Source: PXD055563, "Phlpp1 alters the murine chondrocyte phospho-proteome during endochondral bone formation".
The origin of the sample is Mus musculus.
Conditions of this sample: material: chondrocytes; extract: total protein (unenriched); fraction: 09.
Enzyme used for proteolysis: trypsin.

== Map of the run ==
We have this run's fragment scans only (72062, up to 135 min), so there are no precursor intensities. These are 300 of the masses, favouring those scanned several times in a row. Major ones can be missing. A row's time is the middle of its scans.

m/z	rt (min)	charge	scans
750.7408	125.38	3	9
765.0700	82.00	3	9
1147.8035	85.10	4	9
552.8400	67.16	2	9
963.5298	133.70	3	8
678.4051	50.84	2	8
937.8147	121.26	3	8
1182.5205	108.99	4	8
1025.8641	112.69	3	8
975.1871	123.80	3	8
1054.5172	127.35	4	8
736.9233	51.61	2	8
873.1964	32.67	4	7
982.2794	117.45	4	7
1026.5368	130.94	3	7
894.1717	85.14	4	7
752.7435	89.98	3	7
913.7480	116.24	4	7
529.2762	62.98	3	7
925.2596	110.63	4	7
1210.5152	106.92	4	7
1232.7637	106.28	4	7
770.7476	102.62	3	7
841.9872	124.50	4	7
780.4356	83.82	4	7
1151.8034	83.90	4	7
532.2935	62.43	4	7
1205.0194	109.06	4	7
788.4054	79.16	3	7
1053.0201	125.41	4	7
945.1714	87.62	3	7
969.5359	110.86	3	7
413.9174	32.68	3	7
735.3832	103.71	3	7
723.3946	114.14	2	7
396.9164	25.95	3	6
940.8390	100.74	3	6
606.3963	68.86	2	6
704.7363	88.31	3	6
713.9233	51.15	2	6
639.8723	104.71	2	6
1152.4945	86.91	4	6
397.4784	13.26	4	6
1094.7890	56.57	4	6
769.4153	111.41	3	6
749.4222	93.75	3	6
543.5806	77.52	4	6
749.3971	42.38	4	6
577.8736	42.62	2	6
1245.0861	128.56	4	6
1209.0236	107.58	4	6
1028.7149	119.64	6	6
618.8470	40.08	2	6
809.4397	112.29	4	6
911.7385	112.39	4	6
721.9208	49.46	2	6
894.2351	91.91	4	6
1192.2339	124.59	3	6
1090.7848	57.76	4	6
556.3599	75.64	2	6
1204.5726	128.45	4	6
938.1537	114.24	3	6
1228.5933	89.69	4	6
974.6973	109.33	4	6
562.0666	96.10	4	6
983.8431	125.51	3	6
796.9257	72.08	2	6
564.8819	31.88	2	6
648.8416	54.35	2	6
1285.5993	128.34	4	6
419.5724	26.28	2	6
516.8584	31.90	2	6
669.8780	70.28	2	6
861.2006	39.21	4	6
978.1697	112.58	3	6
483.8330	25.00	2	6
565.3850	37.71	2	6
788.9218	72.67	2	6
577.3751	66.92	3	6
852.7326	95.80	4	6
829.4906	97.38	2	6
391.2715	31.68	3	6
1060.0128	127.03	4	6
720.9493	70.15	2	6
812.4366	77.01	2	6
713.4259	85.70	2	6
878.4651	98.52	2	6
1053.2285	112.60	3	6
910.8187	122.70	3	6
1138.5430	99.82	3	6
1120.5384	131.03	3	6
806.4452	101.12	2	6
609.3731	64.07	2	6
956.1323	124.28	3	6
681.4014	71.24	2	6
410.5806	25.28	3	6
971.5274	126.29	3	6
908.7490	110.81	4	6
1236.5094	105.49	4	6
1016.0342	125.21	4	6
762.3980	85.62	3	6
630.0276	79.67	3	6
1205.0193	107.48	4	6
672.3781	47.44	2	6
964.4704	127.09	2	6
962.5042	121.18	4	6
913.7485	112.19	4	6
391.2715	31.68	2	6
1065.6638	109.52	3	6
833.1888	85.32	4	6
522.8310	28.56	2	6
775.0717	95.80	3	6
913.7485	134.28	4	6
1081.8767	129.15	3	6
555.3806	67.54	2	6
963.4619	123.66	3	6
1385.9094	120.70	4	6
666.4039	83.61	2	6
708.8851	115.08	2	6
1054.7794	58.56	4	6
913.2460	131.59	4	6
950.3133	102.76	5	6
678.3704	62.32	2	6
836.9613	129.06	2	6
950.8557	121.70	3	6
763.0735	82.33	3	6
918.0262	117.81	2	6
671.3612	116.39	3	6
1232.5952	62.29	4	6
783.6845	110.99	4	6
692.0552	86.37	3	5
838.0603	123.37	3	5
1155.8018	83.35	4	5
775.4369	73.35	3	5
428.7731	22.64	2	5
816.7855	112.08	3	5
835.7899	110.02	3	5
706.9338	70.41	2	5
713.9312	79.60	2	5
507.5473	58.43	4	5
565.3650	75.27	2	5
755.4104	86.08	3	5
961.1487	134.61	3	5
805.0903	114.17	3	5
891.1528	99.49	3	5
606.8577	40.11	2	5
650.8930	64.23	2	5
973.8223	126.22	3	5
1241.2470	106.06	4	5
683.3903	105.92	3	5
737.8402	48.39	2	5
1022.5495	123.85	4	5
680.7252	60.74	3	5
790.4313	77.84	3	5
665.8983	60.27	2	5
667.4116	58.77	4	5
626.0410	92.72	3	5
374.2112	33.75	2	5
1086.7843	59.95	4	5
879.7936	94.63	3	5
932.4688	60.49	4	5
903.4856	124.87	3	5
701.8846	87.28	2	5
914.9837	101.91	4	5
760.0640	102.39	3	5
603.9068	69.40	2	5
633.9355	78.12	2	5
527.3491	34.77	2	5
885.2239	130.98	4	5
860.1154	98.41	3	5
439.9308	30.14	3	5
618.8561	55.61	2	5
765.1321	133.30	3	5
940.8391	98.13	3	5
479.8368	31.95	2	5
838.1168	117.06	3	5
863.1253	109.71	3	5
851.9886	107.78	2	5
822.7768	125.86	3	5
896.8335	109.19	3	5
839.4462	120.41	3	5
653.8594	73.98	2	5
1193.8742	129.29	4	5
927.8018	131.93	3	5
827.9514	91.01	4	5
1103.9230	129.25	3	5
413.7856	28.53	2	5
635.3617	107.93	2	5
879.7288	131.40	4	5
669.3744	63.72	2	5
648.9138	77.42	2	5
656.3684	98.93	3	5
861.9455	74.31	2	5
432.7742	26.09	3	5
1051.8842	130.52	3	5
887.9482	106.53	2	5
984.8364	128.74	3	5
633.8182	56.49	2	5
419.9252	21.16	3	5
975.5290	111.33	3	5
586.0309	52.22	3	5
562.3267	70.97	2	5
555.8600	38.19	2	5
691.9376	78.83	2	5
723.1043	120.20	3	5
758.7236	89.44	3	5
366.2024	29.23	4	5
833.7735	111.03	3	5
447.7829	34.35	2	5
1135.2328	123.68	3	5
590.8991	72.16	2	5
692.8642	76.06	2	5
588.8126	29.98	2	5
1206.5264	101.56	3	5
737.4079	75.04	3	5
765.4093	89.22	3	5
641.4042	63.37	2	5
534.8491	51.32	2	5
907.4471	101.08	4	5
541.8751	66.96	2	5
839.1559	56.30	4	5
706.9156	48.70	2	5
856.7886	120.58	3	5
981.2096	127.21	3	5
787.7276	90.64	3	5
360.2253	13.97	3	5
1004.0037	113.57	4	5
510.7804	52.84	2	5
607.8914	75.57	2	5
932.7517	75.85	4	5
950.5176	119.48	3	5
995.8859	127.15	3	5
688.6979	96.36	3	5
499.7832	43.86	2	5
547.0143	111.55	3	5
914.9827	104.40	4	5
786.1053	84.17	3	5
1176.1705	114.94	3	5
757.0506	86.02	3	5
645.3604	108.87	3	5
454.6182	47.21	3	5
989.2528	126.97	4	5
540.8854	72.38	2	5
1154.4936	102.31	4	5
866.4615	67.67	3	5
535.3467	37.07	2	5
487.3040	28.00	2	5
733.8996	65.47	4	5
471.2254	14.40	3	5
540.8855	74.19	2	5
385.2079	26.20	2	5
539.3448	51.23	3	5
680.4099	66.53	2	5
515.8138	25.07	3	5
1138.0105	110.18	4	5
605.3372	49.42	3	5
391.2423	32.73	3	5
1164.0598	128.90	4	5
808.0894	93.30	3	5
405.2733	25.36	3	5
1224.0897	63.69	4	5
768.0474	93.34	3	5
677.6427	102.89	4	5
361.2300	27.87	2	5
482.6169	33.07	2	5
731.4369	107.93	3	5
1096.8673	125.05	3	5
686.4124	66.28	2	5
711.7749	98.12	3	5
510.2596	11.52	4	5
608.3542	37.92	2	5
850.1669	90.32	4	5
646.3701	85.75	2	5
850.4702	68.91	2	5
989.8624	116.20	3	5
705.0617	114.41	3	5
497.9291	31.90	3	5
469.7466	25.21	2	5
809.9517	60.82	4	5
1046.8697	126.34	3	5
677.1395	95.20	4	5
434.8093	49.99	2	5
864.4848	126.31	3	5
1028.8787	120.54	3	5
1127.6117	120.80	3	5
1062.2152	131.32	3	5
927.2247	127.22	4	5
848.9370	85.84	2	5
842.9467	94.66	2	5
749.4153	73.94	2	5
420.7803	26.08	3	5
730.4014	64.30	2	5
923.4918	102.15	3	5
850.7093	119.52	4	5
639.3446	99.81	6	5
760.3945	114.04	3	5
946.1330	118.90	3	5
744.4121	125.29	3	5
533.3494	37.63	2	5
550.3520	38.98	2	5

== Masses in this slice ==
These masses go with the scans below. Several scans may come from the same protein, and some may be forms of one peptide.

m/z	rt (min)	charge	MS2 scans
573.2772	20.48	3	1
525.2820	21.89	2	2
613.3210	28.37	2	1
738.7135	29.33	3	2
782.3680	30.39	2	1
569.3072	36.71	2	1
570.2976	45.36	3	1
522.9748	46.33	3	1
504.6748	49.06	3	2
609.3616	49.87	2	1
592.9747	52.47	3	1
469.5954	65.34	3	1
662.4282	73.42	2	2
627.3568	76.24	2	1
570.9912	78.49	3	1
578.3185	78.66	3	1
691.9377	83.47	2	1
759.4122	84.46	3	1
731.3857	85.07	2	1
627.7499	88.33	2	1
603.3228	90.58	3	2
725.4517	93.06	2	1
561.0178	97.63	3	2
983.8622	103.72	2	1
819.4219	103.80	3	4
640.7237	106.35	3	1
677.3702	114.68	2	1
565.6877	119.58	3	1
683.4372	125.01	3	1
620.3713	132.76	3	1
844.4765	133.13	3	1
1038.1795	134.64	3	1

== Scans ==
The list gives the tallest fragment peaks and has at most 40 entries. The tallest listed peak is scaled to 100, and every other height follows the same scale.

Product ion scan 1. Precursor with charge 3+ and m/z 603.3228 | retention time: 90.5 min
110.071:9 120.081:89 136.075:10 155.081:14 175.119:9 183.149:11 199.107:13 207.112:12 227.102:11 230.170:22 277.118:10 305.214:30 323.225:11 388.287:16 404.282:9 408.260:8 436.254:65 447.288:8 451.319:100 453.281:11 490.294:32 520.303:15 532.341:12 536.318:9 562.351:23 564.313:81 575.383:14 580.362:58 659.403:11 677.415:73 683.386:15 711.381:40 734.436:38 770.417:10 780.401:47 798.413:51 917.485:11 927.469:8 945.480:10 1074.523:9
Peak identities: 451.319 y1 +K[TMTpro], 580.362 y2 +E, 677.415 y3 +P, 734.436 y4 +G, 436.254 b1 +[TMTpro]-M, 564.313 b2 +Q, 711.381 b3 +F, 798.413 b4 +S, 945.480 b5 +F, 1074.523 b6 +E, 562.351 y2-H2O, 659.403 y3-H2O, 780.401 b4-H2O, 927.469 b5-H2O, 408.260 a1, 536.318 a2, 683.386 a3, 770.417 a4, 917.485 a5, 155.081 int. GP, 199.107 int. PE-CO, 227.102 int. PE, 277.118 int. FE, 120.081 Imm-F, 305.214 intact tag
Possible identities:
#1 [TMTpro]-MQFSFEGPEK[TMTpro] (firm)
Protein: IQ motif and SEC7 domain-containing protein 1 (Iqsec1, Q8R0S2)

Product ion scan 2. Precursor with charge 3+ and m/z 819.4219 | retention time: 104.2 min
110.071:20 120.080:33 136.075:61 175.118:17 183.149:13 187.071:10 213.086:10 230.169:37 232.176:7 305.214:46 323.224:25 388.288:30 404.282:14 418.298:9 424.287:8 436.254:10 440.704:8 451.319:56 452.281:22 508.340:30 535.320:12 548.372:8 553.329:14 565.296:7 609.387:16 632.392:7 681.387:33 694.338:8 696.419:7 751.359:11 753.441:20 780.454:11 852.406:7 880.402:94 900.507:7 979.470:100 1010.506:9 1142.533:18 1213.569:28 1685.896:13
Peak identities: 451.319 y1 +K[TMTpro], 508.340 y2 +G, 609.387 y3 +T, 696.419 y4 +S, 753.441 y5 +G, 900.507 y6 +F, 436.254 b1 +[TMTpro]-M, 565.296 b2 +E, 694.338 b3 +E, 751.359 b4 +G, 880.402 b5 +E, 979.470 b6 +V, 1142.533 b7 +Y, 1213.569 b8 +A, 852.406 a5, 187.071 int. EG, 120.080 Imm-F, 136.075 Imm-Y, 305.214 intact tag
Possible identities:
#1 [TMTpro]-MEEGEVYAIETFGSTGK[TMTpro] (firm)
Protein: Methionine aminopeptidase 2 (Metap2, O08663)

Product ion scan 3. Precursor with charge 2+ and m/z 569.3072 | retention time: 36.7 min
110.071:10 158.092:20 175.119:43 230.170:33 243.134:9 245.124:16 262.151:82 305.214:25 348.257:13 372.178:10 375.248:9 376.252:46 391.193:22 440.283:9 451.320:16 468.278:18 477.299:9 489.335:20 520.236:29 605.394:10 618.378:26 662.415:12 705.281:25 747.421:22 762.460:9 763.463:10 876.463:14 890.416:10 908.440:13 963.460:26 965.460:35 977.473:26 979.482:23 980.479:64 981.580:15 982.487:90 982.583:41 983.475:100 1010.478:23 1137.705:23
Peak identities: 175.119 y1 +R, 262.151 y2 +S, 391.193 y3 +E, 520.236 y4 +E, 376.252 b1 +[TMTpro]-A, 489.335 b2 +L, 618.378 b3 +E, 747.421 b4 +E, 876.463 b5 +E, 158.092 y1-NH3, 245.124 y2-NH3, 348.257 a1, 372.178 int. LEE, 305.214 intact tag
Possible identities:
#1 [TMTpro]-ALEEESR (firm)
Protein: Myosin-14 (Myh14, Q6URW6) (or a close relative)

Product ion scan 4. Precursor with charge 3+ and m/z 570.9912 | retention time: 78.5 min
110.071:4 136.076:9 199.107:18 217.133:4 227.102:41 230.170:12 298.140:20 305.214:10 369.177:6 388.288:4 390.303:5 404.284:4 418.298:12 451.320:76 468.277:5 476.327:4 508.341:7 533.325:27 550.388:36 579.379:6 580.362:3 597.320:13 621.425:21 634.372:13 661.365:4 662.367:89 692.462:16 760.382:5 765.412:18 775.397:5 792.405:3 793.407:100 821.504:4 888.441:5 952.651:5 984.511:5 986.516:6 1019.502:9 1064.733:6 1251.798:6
Peak identities: 451.320 y1 +K[TMTpro], 550.388 y2 +V, 621.425 y3 +A, 692.462 y4 +A, 821.504 y5 +E, 418.298 b1 +[TMTpro]-I, 533.325 b2 +D, 662.367 b3 +E, 793.407 b4 +M, 1019.502 b6 +PE, 775.397 b4-H2O, 390.303 a1, 634.372 a3, 765.412 a4, 199.107 int. PE-CO, 227.102 int. PE, 298.140 int. PEA, 369.177 int. PEAA, 305.214 intact tag
Possible identities:
#1 [TMTpro]-IDEMPEAAVK[TMTpro] (firm)
Protein: Hepatoma-derived growth factor (Hdgf, P51859)

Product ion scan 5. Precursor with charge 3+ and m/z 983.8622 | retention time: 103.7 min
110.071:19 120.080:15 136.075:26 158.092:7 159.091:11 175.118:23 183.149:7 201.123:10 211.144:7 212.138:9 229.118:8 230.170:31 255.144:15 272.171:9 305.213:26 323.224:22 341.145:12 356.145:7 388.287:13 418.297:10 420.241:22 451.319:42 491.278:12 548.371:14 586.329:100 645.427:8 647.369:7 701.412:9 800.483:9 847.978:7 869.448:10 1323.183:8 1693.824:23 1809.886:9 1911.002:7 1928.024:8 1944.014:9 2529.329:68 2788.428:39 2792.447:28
Peak identities: 175.118 y1 +R, 272.171 y2 +P, 586.329 y6, 869.448 y9 +APD, 1693.824 y17, 2529.329 y24, 420.241 b1 +[TMTpro]-D, 491.278 b2 +A, 701.412 b4 +PL, 800.483 b5 +V, 847.978 b13^2+, 158.092 y1-NH3, 255.144 y2-NH3, 183.149 int. PL-CO, 211.144 int. PL, 341.145 int. APDG, 159.091 Imm-W, 305.213 intact tag
Possible identities:
#1 [TMTpro]-DAPLVLWRPVGGEWQAAPDGAVSPR picked at isotope +1 (good)
Protein: tRNA (guanine-N(7)-)-methyltransferase non-catalytic subunit WDR4 (Wdr4, Q9EP82)

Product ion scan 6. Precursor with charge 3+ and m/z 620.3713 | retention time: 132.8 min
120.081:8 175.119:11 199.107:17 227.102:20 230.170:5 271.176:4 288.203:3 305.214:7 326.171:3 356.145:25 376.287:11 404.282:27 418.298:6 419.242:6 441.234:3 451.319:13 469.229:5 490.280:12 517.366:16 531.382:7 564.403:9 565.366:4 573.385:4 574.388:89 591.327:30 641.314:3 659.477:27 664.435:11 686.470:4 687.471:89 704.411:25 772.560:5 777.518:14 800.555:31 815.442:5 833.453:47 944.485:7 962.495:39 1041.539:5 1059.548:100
Peak identities: 175.119 y1 +R, 288.203 y2 +L, 419.242 y3 +M, 490.280 y4 +A, 591.327 y5 +T, 704.411 y6 +I, 833.453 y7 +E, 962.495 y8 +E, 1059.548 y9 +P, 404.282 b1 +[TMTpro]-V, 517.366 b2 +L, 574.388 b3 +G, 687.471 b4 +L, 800.555 b5 +L, 271.176 y2-NH3, 815.442 y7-H2O, 944.485 y8-H2O, 1041.539 y9-H2O, 376.287 a1, 659.477 a4, 772.560 a5, 199.107 int. PE-CO, 227.102 int. PE, 356.145 int. PEE, 469.229 int. LPEE, 641.314 int. PEEITA, 305.214 intact tag
Possible identities:
#1 [TMTpro]-VLGLLPEEITAMLR (firm)
Protein: Myosin-14 (Myh14, Q6URW6)

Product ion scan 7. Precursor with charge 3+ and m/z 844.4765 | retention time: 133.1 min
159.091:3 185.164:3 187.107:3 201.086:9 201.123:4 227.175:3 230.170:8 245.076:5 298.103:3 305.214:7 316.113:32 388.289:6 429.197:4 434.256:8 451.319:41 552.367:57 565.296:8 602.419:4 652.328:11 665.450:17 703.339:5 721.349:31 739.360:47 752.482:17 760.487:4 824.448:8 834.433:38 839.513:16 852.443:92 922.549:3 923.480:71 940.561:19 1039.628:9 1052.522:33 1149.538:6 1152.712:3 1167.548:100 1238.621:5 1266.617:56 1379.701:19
Peak identities: 602.419 b3 +[TMTpro]-ALL, 760.487 b5 +AS, 1039.628 y10-NH3, 159.091 Imm-W, 305.214 intact tag
Possible identities:
#1 [TMTpro]-ALLASWGAQDSATLDALLAALR (tentative)
#2 [TMTpro]-MENANNVTEFILVSITK[TMTpro] (speculative)
The evidence is split between these peptides.
Protein: Tumor necrosis factor receptor superfamily member 16 (Ngfr, Q9Z0W1), if the peptide is right

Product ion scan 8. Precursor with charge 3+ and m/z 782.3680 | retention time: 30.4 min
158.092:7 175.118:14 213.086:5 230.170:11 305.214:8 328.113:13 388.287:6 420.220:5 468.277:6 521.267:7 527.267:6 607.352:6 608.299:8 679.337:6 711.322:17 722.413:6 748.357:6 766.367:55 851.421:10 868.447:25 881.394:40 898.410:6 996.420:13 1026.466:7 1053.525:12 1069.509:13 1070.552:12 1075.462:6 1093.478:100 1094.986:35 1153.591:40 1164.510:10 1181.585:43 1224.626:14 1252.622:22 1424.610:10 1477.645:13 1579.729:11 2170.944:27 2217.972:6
Peak identities: 175.118 y1 +R, 420.220 y4 +TGS, 521.267 y5 +T, 608.299 y6 +S, 679.337 y7 +A, 766.367 y8 +S, 881.394 y9 +D, 996.420 y10 +D, 1093.478 y11 +P, 1164.510 y12 +A, 1477.645 y15 +ANQ, 468.277 b1 +[TMTpro]-Y, 868.447 b4 +RED, 1053.525 b6 +AN, 527.267 b6^2+, 1181.585 b7 +Q, 1252.622 b8 +A, 1579.729 b11 +PDD, 158.092 y1-NH3, 748.357 y8-H2O, 1075.462 y11-H2O, 607.352 b2-NH3, 851.421 b4-NH3, 1153.591 a7, 1224.626 a8, 213.086 int. PD, 328.113 int. PDD, 305.214 intact tag
Possible identities:
#1 [TMTpro]-YREDANQAPDDSASTTGSR (firm)
Protein: Zinc finger and BTB domain-containing protein 1 (Zbtb1, Q91VL9)

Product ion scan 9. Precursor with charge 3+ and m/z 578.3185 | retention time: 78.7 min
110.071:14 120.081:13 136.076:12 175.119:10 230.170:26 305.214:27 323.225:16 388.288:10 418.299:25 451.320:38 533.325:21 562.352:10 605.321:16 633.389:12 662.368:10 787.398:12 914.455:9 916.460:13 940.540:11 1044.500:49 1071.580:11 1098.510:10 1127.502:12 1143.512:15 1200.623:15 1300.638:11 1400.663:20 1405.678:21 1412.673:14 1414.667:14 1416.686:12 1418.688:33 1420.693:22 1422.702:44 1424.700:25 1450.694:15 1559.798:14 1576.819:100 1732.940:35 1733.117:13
Relative to scan 4, this peptide measures about 21.98 Da heavier. Shared peaks include scan 4's b1, b2, b3 and y1.
Peak identities: 451.320 y1 +K[TMTpro], 940.540 y6, 1071.580 y7 +M, 1200.623 y8 +E, 418.299 b1 +[TMTpro]-I, 533.325 b2 +D, 662.368 b3 +E, 1732.940 prec, 305.214 intact tag
Possible identities:
#1 [TMTpro]-IDEMPEAAVK[TMTpro] + a sodium ion in place of a proton (+21.982 Da) (site open) (good)
Protein: Hepatoma-derived growth factor (Hdgf, P51859)

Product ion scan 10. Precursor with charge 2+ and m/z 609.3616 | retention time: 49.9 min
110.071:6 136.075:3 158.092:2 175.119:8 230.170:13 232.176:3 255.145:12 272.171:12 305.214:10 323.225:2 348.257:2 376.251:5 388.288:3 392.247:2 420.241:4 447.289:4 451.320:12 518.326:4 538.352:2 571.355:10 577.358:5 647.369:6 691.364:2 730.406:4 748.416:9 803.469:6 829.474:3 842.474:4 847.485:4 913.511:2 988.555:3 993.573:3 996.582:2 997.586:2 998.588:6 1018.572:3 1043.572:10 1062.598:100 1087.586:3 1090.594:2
Peak identities: 175.119 y1 +R, 272.171 y2 +P, 571.355 y5 +TVV, 842.474 y8 +AAE, 376.251 b1 +[TMTpro]-A, 447.289 b2 +A, 518.326 b3 +A, 647.369 b4 +E, 748.416 b5 +T, 847.485 b6 +V, 158.092 y1-NH3, 255.145 y2-NH3, 730.406 b5-H2O, 829.474 b6-H2O, 348.257 a1, 305.214 intact tag
Possible identities:
#1 [TMTpro]-AAAETVVPR (firm)
Protein: NCK-interacting protein with SH3 domain (Nckipsd, Q9ESJ4)

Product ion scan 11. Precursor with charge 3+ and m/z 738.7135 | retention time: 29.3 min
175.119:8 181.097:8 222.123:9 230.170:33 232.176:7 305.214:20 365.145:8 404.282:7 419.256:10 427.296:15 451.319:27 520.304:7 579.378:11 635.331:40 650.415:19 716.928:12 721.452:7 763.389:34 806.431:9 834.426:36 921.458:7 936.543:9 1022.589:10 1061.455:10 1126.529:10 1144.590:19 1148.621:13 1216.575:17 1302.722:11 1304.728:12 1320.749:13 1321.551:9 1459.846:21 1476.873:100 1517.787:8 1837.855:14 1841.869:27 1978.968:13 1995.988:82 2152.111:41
Peak identities: 451.319 y1 +K[TMTpro], 579.378 y2 +Q, 650.415 y3 +A, 721.452 y4 +A, 936.543 y6 +NT, 1148.621 y8 +PD, 419.256 b1 +[TMTpro]-N, 520.304 b2 +T, 635.331 b3 +D, 763.389 b4 +Q, 834.426 b5 +A, 806.431 a5, 305.214 intact tag
Possible identities:
#1 [TMTpro]-NTDQATMPDNTAAQK[TMTpro] (firm)
Protein: Myosin-14 (Myh14, Q6URW6)

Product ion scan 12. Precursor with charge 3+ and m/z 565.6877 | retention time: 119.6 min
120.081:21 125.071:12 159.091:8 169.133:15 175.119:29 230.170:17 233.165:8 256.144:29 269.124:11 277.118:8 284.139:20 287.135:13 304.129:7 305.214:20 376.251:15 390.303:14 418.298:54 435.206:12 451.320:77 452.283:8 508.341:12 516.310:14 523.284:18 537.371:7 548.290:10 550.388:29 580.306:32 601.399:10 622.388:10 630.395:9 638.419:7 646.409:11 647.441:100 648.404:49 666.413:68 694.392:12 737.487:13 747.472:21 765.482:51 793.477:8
Peak identities: 451.320 y1 +K[TMTpro], 550.388 y2 +V, 647.441 y3 +P, 418.298 b1 +[TMTpro]-L, 666.413 b3 +FT, 765.482 b4 +V, 648.404 b3-H2O, 747.472 b4-H2O, 390.303 a1, 537.371 a2, 638.419 a3, 737.487 a4, 256.144 int. PW-CO, 284.139 int. PW, 120.081 Imm-F, 159.091 Imm-W, 305.214 intact tag
Possible identities:
#1 [TMTpro]-LFTVPWPVK[TMTpro] (firm)
Protein: Alpha-ketoglutarate-dependent dioxygenase FTO (Fto, Q8BGW1)

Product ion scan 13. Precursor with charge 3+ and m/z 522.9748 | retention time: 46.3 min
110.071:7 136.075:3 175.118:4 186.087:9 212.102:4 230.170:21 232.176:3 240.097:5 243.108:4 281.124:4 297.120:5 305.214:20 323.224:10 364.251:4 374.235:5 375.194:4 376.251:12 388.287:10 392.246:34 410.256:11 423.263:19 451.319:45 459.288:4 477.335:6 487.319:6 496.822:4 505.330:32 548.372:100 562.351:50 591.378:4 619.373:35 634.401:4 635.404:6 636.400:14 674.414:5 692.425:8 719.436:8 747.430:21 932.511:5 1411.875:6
Peak identities: 451.319 y1 +K[TMTpro], 548.372 y2 +P, 635.404 y3 +S, 692.425 y4 +G, 392.246 b1 +[TMTpro]-S, 505.330 b2 +L, 562.351 b3 +G, 619.373 b4 +G, 747.430 b5 +Q, 932.511 b7 +QG, 674.414 y4-H2O, 487.319 b2-H2O, 364.251 a1, 477.335 a2, 591.378 a4, 719.436 a5, 186.087 int. GQ, 243.108 int. GGQ, 305.214 intact tag
Possible identities:
#1 [TMTpro]-SLGGQQGSPK[TMTpro] (firm)
Protein: IQ motif and SEC7 domain-containing protein 1 (Iqsec1, Q8R0S2)

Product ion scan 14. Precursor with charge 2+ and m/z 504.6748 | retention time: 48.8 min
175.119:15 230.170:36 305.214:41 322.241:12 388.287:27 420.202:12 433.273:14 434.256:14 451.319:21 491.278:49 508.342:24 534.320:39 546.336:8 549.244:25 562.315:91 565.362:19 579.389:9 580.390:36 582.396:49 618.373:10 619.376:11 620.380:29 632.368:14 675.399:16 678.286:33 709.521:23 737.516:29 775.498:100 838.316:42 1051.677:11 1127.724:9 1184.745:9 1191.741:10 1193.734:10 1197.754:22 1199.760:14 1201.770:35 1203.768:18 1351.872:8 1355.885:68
Peak identities: nothing assigned
Possible identities: unassigned

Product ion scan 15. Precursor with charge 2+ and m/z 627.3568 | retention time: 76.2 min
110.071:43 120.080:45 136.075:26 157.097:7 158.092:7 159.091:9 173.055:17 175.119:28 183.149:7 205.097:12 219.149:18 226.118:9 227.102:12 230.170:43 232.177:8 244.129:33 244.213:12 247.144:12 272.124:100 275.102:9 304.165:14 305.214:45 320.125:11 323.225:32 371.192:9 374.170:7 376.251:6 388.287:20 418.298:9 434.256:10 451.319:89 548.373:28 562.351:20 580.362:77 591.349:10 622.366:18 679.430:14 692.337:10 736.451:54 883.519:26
Peak identities: 451.319 y1 +K[TMTpro], 580.362 y2 +E, 679.430 y3 +V, 736.451 y4 +G, 883.519 y5 +F, 173.055 b2 +DG, 272.124 b3 +V, 371.192 b4 +V, 562.351 y2-H2O, 244.129 a3, 157.097 int. GV, 205.097 int. FG, 219.149 int. VF-CO, 247.144 int. VF, 304.165 int. VFG, 120.080 Imm-F, 305.214 intact tag
Possible identities:
#1 DGVVFGVEK[TMTpro] (firm)
Protein: Proteasome subunit alpha type-3 (Psma3, O70435)

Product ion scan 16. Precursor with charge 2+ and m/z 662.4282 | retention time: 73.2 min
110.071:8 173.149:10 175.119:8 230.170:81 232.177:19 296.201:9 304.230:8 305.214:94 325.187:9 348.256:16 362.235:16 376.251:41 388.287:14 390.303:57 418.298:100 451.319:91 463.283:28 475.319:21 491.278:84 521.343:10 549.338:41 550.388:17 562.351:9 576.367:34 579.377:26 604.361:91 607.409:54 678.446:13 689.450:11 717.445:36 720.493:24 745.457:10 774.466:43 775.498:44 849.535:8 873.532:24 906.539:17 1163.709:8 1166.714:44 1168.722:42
Peak identities: 451.319 y1 +K[TMTpro], 550.388 y2 +V, 607.409 y3 +G, 720.493 y4 +L, 849.535 y5 +E, 376.251 b1 +[TMTpro]-A, 475.319 b2 +V, 604.361 b3 +E, 717.445 b4 +L, 774.466 b5 +G, 873.532 b6 +V, 348.256 a1, 576.367 a3, 689.450 a4, 305.214 intact tag
Possible identities:
#1 [TMTpro]-AVELGVK[TMTpro] (firm)
Protein: Mannosyl-oligosaccharide 1,2-alpha-mannosidase IA (Man1a1, P45700)

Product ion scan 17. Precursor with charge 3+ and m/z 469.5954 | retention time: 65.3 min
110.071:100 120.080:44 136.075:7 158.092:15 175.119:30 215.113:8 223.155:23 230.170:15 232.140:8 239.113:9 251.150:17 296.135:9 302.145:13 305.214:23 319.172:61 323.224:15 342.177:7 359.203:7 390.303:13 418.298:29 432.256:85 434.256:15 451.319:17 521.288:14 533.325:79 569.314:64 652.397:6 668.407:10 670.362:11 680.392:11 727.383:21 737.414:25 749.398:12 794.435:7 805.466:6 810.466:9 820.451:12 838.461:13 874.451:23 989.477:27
Peak identities: 175.119 y1 +R, 232.140 y2 +G, 319.172 y3 +S, 432.256 y4 +I, 569.314 y5 +H, 670.362 y6 +T, 727.383 y7 +G, 874.451 y8 +F, 989.477 y9 +D, 418.298 b1 +[TMTpro]-I, 533.325 b2 +D, 680.392 b3 +F, 737.414 b4 +G, 838.461 b5 +T, 158.092 y1-NH3, 215.113 y2-NH3, 302.145 y3-NH3, 820.451 b5-H2O, 390.303 a1, 652.397 a3, 810.466 a5, 223.155 int. HI-CO, 239.113 int. TH, 251.150 int. HI, 296.135 int. GTH, 110.071 Imm-H, 120.080 Imm-F, 305.214 intact tag
Possible identities:
#1 [TMTpro]-IDFGTHISGR (firm)
Protein: Methionine aminopeptidase 2 (Metap2, O08663)

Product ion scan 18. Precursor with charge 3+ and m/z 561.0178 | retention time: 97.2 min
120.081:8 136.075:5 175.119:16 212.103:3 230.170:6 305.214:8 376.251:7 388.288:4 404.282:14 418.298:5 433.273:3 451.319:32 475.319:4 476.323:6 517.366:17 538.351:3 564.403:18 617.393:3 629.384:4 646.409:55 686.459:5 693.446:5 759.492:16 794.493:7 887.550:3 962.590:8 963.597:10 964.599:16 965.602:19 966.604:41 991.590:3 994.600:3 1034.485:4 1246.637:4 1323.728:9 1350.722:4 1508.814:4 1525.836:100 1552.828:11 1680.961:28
Peak identities: 451.319 y1 +K[TMTpro], 564.403 y2 +L, 693.446 y3 +E, 794.493 y4 +T, 404.282 b1 +[TMTpro]-V, 517.366 b2 +L, 646.409 b3 +E, 759.492 b4 +L, 887.550 b5 +Q, 305.214 intact tag
Possible identities:
#1 [TMTpro]-VLELQTELK[TMTpro] (firm)
Protein: Protein bicaudal D homolog 2 (Bicd2, Q921C5)

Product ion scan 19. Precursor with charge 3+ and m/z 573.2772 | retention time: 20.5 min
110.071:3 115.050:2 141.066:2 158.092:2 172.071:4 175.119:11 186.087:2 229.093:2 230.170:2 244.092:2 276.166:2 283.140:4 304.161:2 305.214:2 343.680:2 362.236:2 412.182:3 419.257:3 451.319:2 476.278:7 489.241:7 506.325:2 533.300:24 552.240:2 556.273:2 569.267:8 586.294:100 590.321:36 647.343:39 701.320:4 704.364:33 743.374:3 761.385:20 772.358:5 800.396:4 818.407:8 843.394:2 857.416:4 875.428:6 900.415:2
Peak identities: 175.119 y1 +R, 304.161 y2 +E, 489.241 y4 +GQ, 586.294 y5 +P, 701.320 y6 +D, 772.358 y7 +A, 843.394 y8 +A, 900.415 y9 +G, 362.236 b1 +[TMTpro]-G, 419.257 b2 +G, 476.278 b3 +G, 533.300 b4 +G, 590.321 b5 +G, 647.343 b6 +G, 704.364 b7 +G, 761.385 b8 +G, 818.407 b9 +G, 875.428 b10 +G, 158.092 y1-NH3, 569.267 y5-NH3, 743.374 b8-H2O, 800.396 b9-H2O, 857.416 b10-H2O, 115.050 int. GG, 172.071 int. GGG, 186.087 int. GQ, 229.093 int. GGGG, 283.140 int. PGQ, 412.182 int. PGQE, 305.214 intact tag
Possible identities:
#1 [TMTpro]-GGGGGGGGGGAADPGQER (firm)
Protein: UPF0696 protein C11orf68 homolog (Bles03, Q8VD62)

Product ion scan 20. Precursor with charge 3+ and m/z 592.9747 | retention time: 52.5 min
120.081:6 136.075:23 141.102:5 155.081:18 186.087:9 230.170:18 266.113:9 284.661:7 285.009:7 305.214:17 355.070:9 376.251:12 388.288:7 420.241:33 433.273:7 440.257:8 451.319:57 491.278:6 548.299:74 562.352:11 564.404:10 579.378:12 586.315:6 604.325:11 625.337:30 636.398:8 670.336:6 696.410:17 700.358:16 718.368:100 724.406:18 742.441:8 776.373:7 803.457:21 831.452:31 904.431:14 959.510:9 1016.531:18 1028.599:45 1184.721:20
Peak identities: 451.319 y1 +K[TMTpro], 579.378 y2 +Q, 742.441 y3 +Y, 420.241 b1 +[TMTpro]-D, 604.325 b3 +PS, 776.373 b5 +N[Deamidated]G, 904.431 b6 +Q, 562.352 y2-NH3, 670.336 y9-H2O^2+, 586.315 b3-H2O, 136.075 Imm-Y, 305.214 intact tag
Possible identities:
#1 [TMTpro]-DPSN[Deamidated]GQMYQK[TMTpro] (tentative)
#2 [TMTpro]-DPSNGQ[Deamidated]MYQK[TMTpro] (speculative)
The fragments leave the site open.
Protein: Ubiquitin conjugation factor E4 A (Ube4a, E9Q735)

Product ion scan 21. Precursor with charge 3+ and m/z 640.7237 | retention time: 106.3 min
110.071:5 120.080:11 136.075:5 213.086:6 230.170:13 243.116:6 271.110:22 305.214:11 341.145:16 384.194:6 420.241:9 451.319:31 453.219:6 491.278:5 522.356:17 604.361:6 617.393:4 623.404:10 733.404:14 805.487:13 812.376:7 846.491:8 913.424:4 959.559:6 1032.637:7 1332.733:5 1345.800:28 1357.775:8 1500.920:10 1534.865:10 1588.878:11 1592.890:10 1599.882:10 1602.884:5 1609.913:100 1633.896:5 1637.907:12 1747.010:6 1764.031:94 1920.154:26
Peak identities: 451.319 y1 +K[TMTpro], 522.356 y2 +A, 805.487 y4 +PW, 1500.920 y10, 420.241 b1 +[TMTpro]-D, 491.278 b2 +A, 604.361 b3 +L, 733.404 b4 +E, 846.491 b5 +L, 1920.154 prec, 305.214 intact tag
Possible identities:
#1 [TMTpro]-DALELLRPWAK[TMTpro] (firm)
Protein: Tetratricopeptide repeat protein 39B (Ttc39b, Q8BYY4)

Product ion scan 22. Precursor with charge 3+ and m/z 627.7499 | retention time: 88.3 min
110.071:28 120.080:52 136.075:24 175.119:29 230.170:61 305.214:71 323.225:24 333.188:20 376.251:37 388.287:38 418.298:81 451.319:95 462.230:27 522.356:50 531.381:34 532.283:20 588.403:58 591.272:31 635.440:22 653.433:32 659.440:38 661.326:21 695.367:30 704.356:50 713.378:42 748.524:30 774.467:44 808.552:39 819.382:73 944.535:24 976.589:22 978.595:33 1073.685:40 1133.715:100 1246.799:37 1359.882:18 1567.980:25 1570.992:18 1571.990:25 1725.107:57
Peak identities: 451.319 y1 +K[TMTpro], 522.356 y2 +A, 635.440 y3 +L, 748.524 y4 +L, 1073.685 y7 +PID, 376.251 b1 +[TMTpro]-A, 808.552 b2 +K[TMTpro], 1133.715 b5 +PID, 1246.799 b6 +L, 1359.882 b7 +L, 305.214 intact tag
Possible identities:
#1 [TMTpro]-AK[TMTpro]PIDLLAK[TMTpro] (firm)
Protein: Splicing factor Cactin (Cactin, Q9CS00)
Likely also present: [TMTpro]-ILGADTSVDLEETGR, 3+, precursor 627.34. Ions: 175.119 y1, 333.188 y3, 462.230 y4, 531.381 b2, 588.403 b3, 591.272 y5, 659.440 b4, 704.356 y6, 774.467 b5, 819.382 y7

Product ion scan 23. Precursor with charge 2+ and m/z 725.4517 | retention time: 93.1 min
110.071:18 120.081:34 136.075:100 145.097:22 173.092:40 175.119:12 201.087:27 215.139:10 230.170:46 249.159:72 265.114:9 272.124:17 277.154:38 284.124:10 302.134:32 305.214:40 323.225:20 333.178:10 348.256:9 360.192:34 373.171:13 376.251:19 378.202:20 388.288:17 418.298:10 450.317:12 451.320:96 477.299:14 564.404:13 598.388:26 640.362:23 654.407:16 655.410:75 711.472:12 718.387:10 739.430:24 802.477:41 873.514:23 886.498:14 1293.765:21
Peak identities: 451.320 y1 +K[TMTpro], 564.404 y2 +L, 711.472 y3 +F, 376.251 b1 +[TMTpro]-A, 477.299 b2 +T, 640.362 b3 +Y, 739.430 b4 +V, 886.498 b5 +F, 348.256 a1, 120.081 Imm-F, 136.075 Imm-Y, 305.214 intact tag
Possible identities:
#1 [TMTpro]-ATYVFLK[TMTpro] (firm)
Protein: Tetratricopeptide repeat protein 39B (Ttc39b, Q8BYY4)

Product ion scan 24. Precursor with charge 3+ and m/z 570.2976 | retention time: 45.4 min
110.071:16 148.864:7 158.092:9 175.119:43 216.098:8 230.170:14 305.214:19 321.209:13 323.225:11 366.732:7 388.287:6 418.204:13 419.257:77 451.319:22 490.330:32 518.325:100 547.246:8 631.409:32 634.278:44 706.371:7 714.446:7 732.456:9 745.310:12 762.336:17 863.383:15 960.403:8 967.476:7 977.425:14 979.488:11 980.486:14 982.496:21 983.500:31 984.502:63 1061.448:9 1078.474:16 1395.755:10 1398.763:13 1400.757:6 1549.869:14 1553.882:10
Peak identities: 175.119 y1 +R, 418.204 y3 +NE, 547.246 y4 +E, 634.278 y5 +S, 762.336 y6 +Q, 863.383 y7 +T, 977.425 y8 +N, 1078.474 y9 +T, 419.257 b1 +[TMTpro]-N, 518.325 b2 +V, 631.409 b3 +L, 732.456 b4 +T, 158.092 y1-NH3, 745.310 y6-NH3, 960.403 y8-NH3, 1061.448 y9-NH3, 714.446 b4-H2O, 490.330 a2, 216.098 int. TN, 305.214 intact tag
Possible identities:
#1 [TMTpro]-NVLTNTQSENER (firm)
Protein: Protein bicaudal D homolog 2 (Bicd2, Q921C5)

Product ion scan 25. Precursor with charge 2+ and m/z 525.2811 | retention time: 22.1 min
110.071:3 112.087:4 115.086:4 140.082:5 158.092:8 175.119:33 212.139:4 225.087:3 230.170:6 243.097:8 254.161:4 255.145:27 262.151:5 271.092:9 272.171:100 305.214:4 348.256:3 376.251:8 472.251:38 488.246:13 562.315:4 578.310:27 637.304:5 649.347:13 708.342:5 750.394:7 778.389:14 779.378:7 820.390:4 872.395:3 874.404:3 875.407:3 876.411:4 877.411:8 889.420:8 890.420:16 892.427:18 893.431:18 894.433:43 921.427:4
Peak identities: 175.119 y1 +R, 272.171 y2 +P, 472.251 y4 +AE, 376.251 b1 +[TMTpro]-A, 578.310 b3 +SD, 649.347 b4 +A, 778.389 b5 +E, 158.092 y1-NH3, 254.161 y2-H2O, 255.145 y2-NH3, 348.256 a1, 750.394 a5, 112.087 Imm-R-NH3, 305.214 intact tag
Possible identities:
#1 [TMTpro]-ASDAEPR (firm)
Protein: TraB domain-containing protein (Trabd, Q99JY4)

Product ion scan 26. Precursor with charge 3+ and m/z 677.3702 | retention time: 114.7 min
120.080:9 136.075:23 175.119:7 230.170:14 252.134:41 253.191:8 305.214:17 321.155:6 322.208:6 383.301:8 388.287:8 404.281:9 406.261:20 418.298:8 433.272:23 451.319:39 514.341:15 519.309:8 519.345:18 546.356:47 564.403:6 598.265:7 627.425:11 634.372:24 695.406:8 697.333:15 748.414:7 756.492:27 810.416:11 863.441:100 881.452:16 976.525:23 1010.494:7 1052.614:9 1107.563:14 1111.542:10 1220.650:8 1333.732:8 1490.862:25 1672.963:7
Peak identities: 175.119 y1 +R, 598.265 y4 +EMY, 697.333 y5 +V, 810.416 y6 +I, 881.452 y7 +A, 1010.494 y8 +E, 1111.542 y9 +T, 433.272 b1 +[TMTpro]-Q, 546.356 b2 +L, 756.492 b4 +PI, 321.155 y2-NH3, 863.441 y7-H2O, 136.075 Imm-Y, 305.214 intact tag
Possible identities:
#1 [TMTpro]-QLPIYTEAIVEMYR (firm)
Protein: Myosin-14 (Myh14, Q6URW6)

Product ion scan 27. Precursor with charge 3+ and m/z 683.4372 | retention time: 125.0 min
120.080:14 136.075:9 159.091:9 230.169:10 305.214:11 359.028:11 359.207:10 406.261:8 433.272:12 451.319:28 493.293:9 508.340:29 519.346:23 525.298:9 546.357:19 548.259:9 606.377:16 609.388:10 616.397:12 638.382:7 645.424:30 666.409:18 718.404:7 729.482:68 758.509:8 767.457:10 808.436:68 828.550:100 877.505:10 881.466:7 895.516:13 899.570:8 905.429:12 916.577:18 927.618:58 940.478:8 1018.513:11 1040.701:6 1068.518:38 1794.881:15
Peak identities: 451.319 y1 +K[TMTpro], 508.340 y2 +G, 609.388 y3 +T, 666.409 y4 +G, 767.457 y5 +T, 895.516 y7 +GA, 406.261 b1 +[TMTpro]-T, 519.346 b2 +L, 616.397 b3 +P, 729.482 b4 +L, 828.550 b5 +V, 927.618 b6 +V, 1040.701 b7 +I, 877.505 y7-H2O, 305.214 intact tag
Possible identities:
#1 [TMTpro]-TLPLVVILGATGTGK[TMTpro] (firm)
Protein: tRNA dimethylallyltransferase (Trit1, Q80UN9)
Likely also present: [TMTpro]-QIVLTGILEQVVNC[Carbamidomethyl]R, 3+, precursor 682.73. Ions: 546.357 b2, 548.259 y4, 645.424 b3, 758.509 b4, 916.577 b6

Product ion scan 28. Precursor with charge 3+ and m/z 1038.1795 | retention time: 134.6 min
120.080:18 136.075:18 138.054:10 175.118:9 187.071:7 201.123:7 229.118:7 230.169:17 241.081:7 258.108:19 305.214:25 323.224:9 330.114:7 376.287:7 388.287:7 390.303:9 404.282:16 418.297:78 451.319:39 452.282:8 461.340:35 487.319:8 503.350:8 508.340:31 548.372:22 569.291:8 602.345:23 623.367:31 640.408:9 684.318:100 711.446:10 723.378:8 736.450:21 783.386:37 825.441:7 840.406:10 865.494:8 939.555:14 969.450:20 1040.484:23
Peak identities: 451.319 y1 +K[TMTpro], 508.340 y2 +G, 623.367 y3 +D, 736.450 y4 +I, 865.494 y5 +E, 418.297 b1 +[TMTpro]-L, 569.291 b2 +C[Trioxidation], 684.318 b3 +D, 783.386 b4 +V, 840.406 b5 +G, 969.450 b6 +E, 1040.484 b7 +A, 390.303 a1, 187.071 int. GE, 201.123 int. EV-CO, 229.118 int. EV, 258.108 int. QE, 136.075 Imm-Y, 305.214 intact tag
Possible identities:
#1 [TMTpro]-LC[Trioxidation]DVGEAIQEVMESYEVEIDGK[TMTpro] (good)
Protein: Methionine aminopeptidase 2 (Metap2, O08663)

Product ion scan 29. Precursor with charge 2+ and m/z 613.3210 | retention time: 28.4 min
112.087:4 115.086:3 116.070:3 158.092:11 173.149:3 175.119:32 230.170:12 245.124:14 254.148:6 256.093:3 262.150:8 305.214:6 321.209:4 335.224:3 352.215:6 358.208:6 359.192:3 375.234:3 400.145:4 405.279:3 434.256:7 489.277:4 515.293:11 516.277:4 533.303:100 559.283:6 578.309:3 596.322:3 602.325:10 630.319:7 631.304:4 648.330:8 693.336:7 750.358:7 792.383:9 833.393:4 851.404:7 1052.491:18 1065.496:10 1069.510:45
Peak identities: 175.119 y1 +R, 262.150 y2 +S, 375.234 y3 +L, 533.303 y5 +GT, 648.330 y6 +N[Deamidated], 792.383 y8 +SG, 434.256 b1 +[TMTpro]-E, 578.309 b3 +SG, 693.336 b4 +N[Deamidated], 750.358 b5 +G, 851.404 b6 +T, 158.092 y1-NH3, 245.124 y2-NH3, 358.208 y3-NH3, 515.293 y5-H2O, 516.277 y5-NH3, 630.319 y6-H2O, 631.304 y6-NH3, 833.393 b6-H2O, 359.192 int. GTLS, 112.087 Imm-R-NH3, 305.214 intact tag
Possible identities:
#1 [TMTpro]-ESGN[Deamidated]GTLSR (firm)
Protein: IQ motif and SEC7 domain-containing protein 1 (Iqsec1, Q8R0S2)

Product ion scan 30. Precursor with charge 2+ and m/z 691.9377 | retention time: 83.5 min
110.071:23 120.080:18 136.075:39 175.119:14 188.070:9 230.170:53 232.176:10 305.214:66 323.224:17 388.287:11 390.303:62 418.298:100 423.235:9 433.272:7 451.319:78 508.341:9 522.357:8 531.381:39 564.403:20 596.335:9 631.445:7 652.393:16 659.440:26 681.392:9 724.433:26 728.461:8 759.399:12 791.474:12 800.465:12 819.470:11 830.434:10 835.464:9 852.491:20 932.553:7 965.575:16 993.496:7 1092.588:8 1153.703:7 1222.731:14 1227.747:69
Peak identities: 451.319 y1 +K[TMTpro], 564.403 y2 +L, 724.433 y3 +C[Carbamidomethyl], 965.575 y6 +ALG, 418.298 b1 +[TMTpro]-L, 659.440 b4 +ALG, 819.470 b5 +C[Carbamidomethyl], 932.553 b6 +L, 390.303 a1, 631.445 a4, 791.474 a5, 305.214 intact tag
Possible identities:
#1 [TMTpro]-LALGC[Carbamidomethyl]LK[TMTpro] (tentative)

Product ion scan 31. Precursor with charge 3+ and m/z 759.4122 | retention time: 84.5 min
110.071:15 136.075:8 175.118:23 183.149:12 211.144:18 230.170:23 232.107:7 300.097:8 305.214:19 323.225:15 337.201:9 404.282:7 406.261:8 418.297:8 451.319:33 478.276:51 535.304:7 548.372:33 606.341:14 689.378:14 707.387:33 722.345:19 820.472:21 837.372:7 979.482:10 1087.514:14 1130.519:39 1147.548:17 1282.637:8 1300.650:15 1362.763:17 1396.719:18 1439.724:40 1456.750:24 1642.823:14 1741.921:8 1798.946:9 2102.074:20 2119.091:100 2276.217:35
Peak identities: 175.118 y1 +R, 478.276 y4 +FVG, 722.345 y6 +ED, 837.372 y7 +D, 1147.548 y10 +PGR, 1456.750 y13 +PLV, 1741.921 y16 +ATI, 406.261 b1 +[TMTpro]-T, 535.304 b2 +E, 606.341 b3 +A, 707.387 b4 +T, 820.472 b5 +I, 1798.946 b14, 1130.519 y10-NH3, 1439.724 y13-NH3, 689.378 b4-H2O, 2276.217 prec, 183.149 int. IP-CO, 211.144 int. IP, 305.214 intact tag
Possible identities:
#1 [TMTpro]-TEATIPLVPGRDEDFVGR (firm)
Protein: NEDD4 family-interacting protein 1 (Ndfip1, Q8R0W6)

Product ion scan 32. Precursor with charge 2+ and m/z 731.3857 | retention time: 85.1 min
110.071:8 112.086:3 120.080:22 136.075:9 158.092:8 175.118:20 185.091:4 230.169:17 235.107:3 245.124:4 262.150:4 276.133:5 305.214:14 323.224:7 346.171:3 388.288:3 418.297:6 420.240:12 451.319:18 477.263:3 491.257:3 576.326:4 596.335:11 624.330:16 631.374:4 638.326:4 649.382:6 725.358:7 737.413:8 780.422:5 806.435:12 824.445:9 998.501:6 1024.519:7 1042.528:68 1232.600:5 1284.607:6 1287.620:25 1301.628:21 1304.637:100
Peak identities: 175.118 y1 +R, 262.150 y2 +S, 491.257 y4 +QT, 638.326 y5 +F, 725.358 y6 +S, 1042.528 y9 +GFL, 420.240 b1 +[TMTpro]-D, 477.263 b2 +G, 624.330 b3 +F, 737.413 b4 +L, 824.445 b5 +S, 158.092 y1-NH3, 245.124 y2-NH3, 346.171 y3-NH3, 1024.519 y9-H2O, 806.435 b5-H2O, 596.335 a3, 235.107 int. SF, 276.133 int. FQ, 112.086 Imm-R-NH3, 120.080 Imm-F, 305.214 intact tag
Possible identities:
#1 [TMTpro]-DGFLSFQTSR (firm)
Protein: Trafficking protein particle complex subunit 1 (Trappc1, Q5NCF2)

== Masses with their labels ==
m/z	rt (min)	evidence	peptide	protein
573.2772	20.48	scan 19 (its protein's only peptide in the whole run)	[TMTpro]-GGGGGGGGGGAADPGQER	Bles03 (rests on one peptide)
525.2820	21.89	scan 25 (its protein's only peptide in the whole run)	[TMTpro]-ASDAEPR	Trabd (rests on one peptide)
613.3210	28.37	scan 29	[TMTpro]-ESGN[Deamidated]GTLSR	Iqsec1
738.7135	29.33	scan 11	[TMTpro]-NTDQATMPDNTAAQK[TMTpro]	Myh14
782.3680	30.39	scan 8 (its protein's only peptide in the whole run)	[TMTpro]-YREDANQAPDDSASTTGSR	Zbtb1 (rests on one peptide)
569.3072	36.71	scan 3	[TMTpro]-ALEEESR	Myh14 (or a close relative)
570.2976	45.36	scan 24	[TMTpro]-NVLTNTQSENER	Bicd2
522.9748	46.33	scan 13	[TMTpro]-SLGGQQGSPK[TMTpro]	Iqsec1
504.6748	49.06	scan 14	unknown	-
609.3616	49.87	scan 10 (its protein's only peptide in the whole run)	[TMTpro]-AAAETVVPR	Nckipsd (rests on one peptide)
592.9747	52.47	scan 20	[TMTpro]-DPSN[Deamidated]GQMYQK[TMTpro] (site uncertain)	Ube4a
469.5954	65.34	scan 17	[TMTpro]-IDFGTHISGR	Metap2
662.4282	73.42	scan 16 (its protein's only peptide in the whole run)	[TMTpro]-AVELGVK[TMTpro]	Man1a1 (rests on one peptide)
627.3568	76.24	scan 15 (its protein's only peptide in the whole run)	DGVVFGVEK[TMTpro]	Psma3 (rests on one peptide)
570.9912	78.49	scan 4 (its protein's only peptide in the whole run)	[TMTpro]-IDEMPEAAVK[TMTpro]	Hdgf (rests on one peptide)
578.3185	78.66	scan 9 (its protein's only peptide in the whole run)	[TMTpro]-IDEMPEAAVK[TMTpro] and a sodium ion in place of a proton (+21.982 Da), position not fixed by the fragments	Hdgf (rests on one peptide)
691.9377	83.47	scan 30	[TMTpro]-LALGC[Carbamidomethyl]LK[TMTpro] (uncertain)	-
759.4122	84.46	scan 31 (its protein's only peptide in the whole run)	[TMTpro]-TEATIPLVPGRDEDFVGR	Ndfip1 (rests on one peptide)
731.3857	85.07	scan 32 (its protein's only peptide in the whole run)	[TMTpro]-DGFLSFQTSR	Trappc1 (rests on one peptide)
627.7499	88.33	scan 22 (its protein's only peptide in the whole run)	[TMTpro]-AK[TMTpro]PIDLLAK[TMTpro]	Cactin (rests on one peptide)
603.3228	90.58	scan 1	[TMTpro]-MQFSFEGPEK[TMTpro]	Iqsec1
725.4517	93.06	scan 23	[TMTpro]-ATYVFLK[TMTpro]	Ttc39b
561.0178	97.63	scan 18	[TMTpro]-VLELQTELK[TMTpro]	Bicd2
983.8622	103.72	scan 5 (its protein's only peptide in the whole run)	[TMTpro]-DAPLVLWRPVGGEWQAAPDGAVSPR picked at isotope +1	Wdr4 (rests on one peptide)
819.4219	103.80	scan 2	[TMTpro]-MEEGEVYAIETFGSTGK[TMTpro]	Metap2
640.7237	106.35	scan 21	[TMTpro]-DALELLRPWAK[TMTpro]	Ttc39b
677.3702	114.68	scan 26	[TMTpro]-QLPIYTEAIVEMYR	Myh14
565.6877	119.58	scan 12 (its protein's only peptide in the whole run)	[TMTpro]-LFTVPWPVK[TMTpro]	Fto (rests on one peptide)
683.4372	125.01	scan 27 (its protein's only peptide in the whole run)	[TMTpro]-TLPLVVILGATGTGK[TMTpro]	Trit1 (rests on one peptide)
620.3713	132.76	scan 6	[TMTpro]-VLGLLPEEITAMLR	Myh14
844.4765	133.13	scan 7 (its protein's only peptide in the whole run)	[TMTpro]-ALLASWGAQDSATLDALLAALR (uncertain)	Ngfr, if the peptide is right (rests on one peptide)
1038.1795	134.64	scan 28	[TMTpro]-LC[Trioxidation]DVGEAIQEVMESYEVEIDGK[TMTpro]	Metap2

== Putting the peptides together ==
- Scans 1, 13 and 29: 3 peptides of IQ motif and SEC7 domain-containing protein 1 (Iqsec1, Q8R0S2). These scans cover residues 176-185, 408-417 and 894-902 of its 961 residues.
- Scans 2, 17 and 28: 3 peptides of Methionine aminopeptidase 2 (Metap2, O08663). These scans cover residues 250-259, 297-318 and 355-371 of its 478 residues.
- Scans 3, 6, 11 and 26: 4 peptides of Myosin-14 (Myh14, Q6URW6). These scans cover residues 146-159, 358-371, 389-403 and 1203-1209 of its 2000 residues. 1 of the peptides could also come from a close relative.
- Scans 18 and 24: 2 peptides of Protein bicaudal D homolog 2 (Bicd2, Q921C5). These scans cover residues 118-126 and 130-141 of its 820 residues.
- Scans 21 and 23: 2 peptides of Tetratricopeptide repeat protein 39B (Ttc39b, Q8BYY4). These scans cover residues 88-98 and 401-407 of its 617 residues.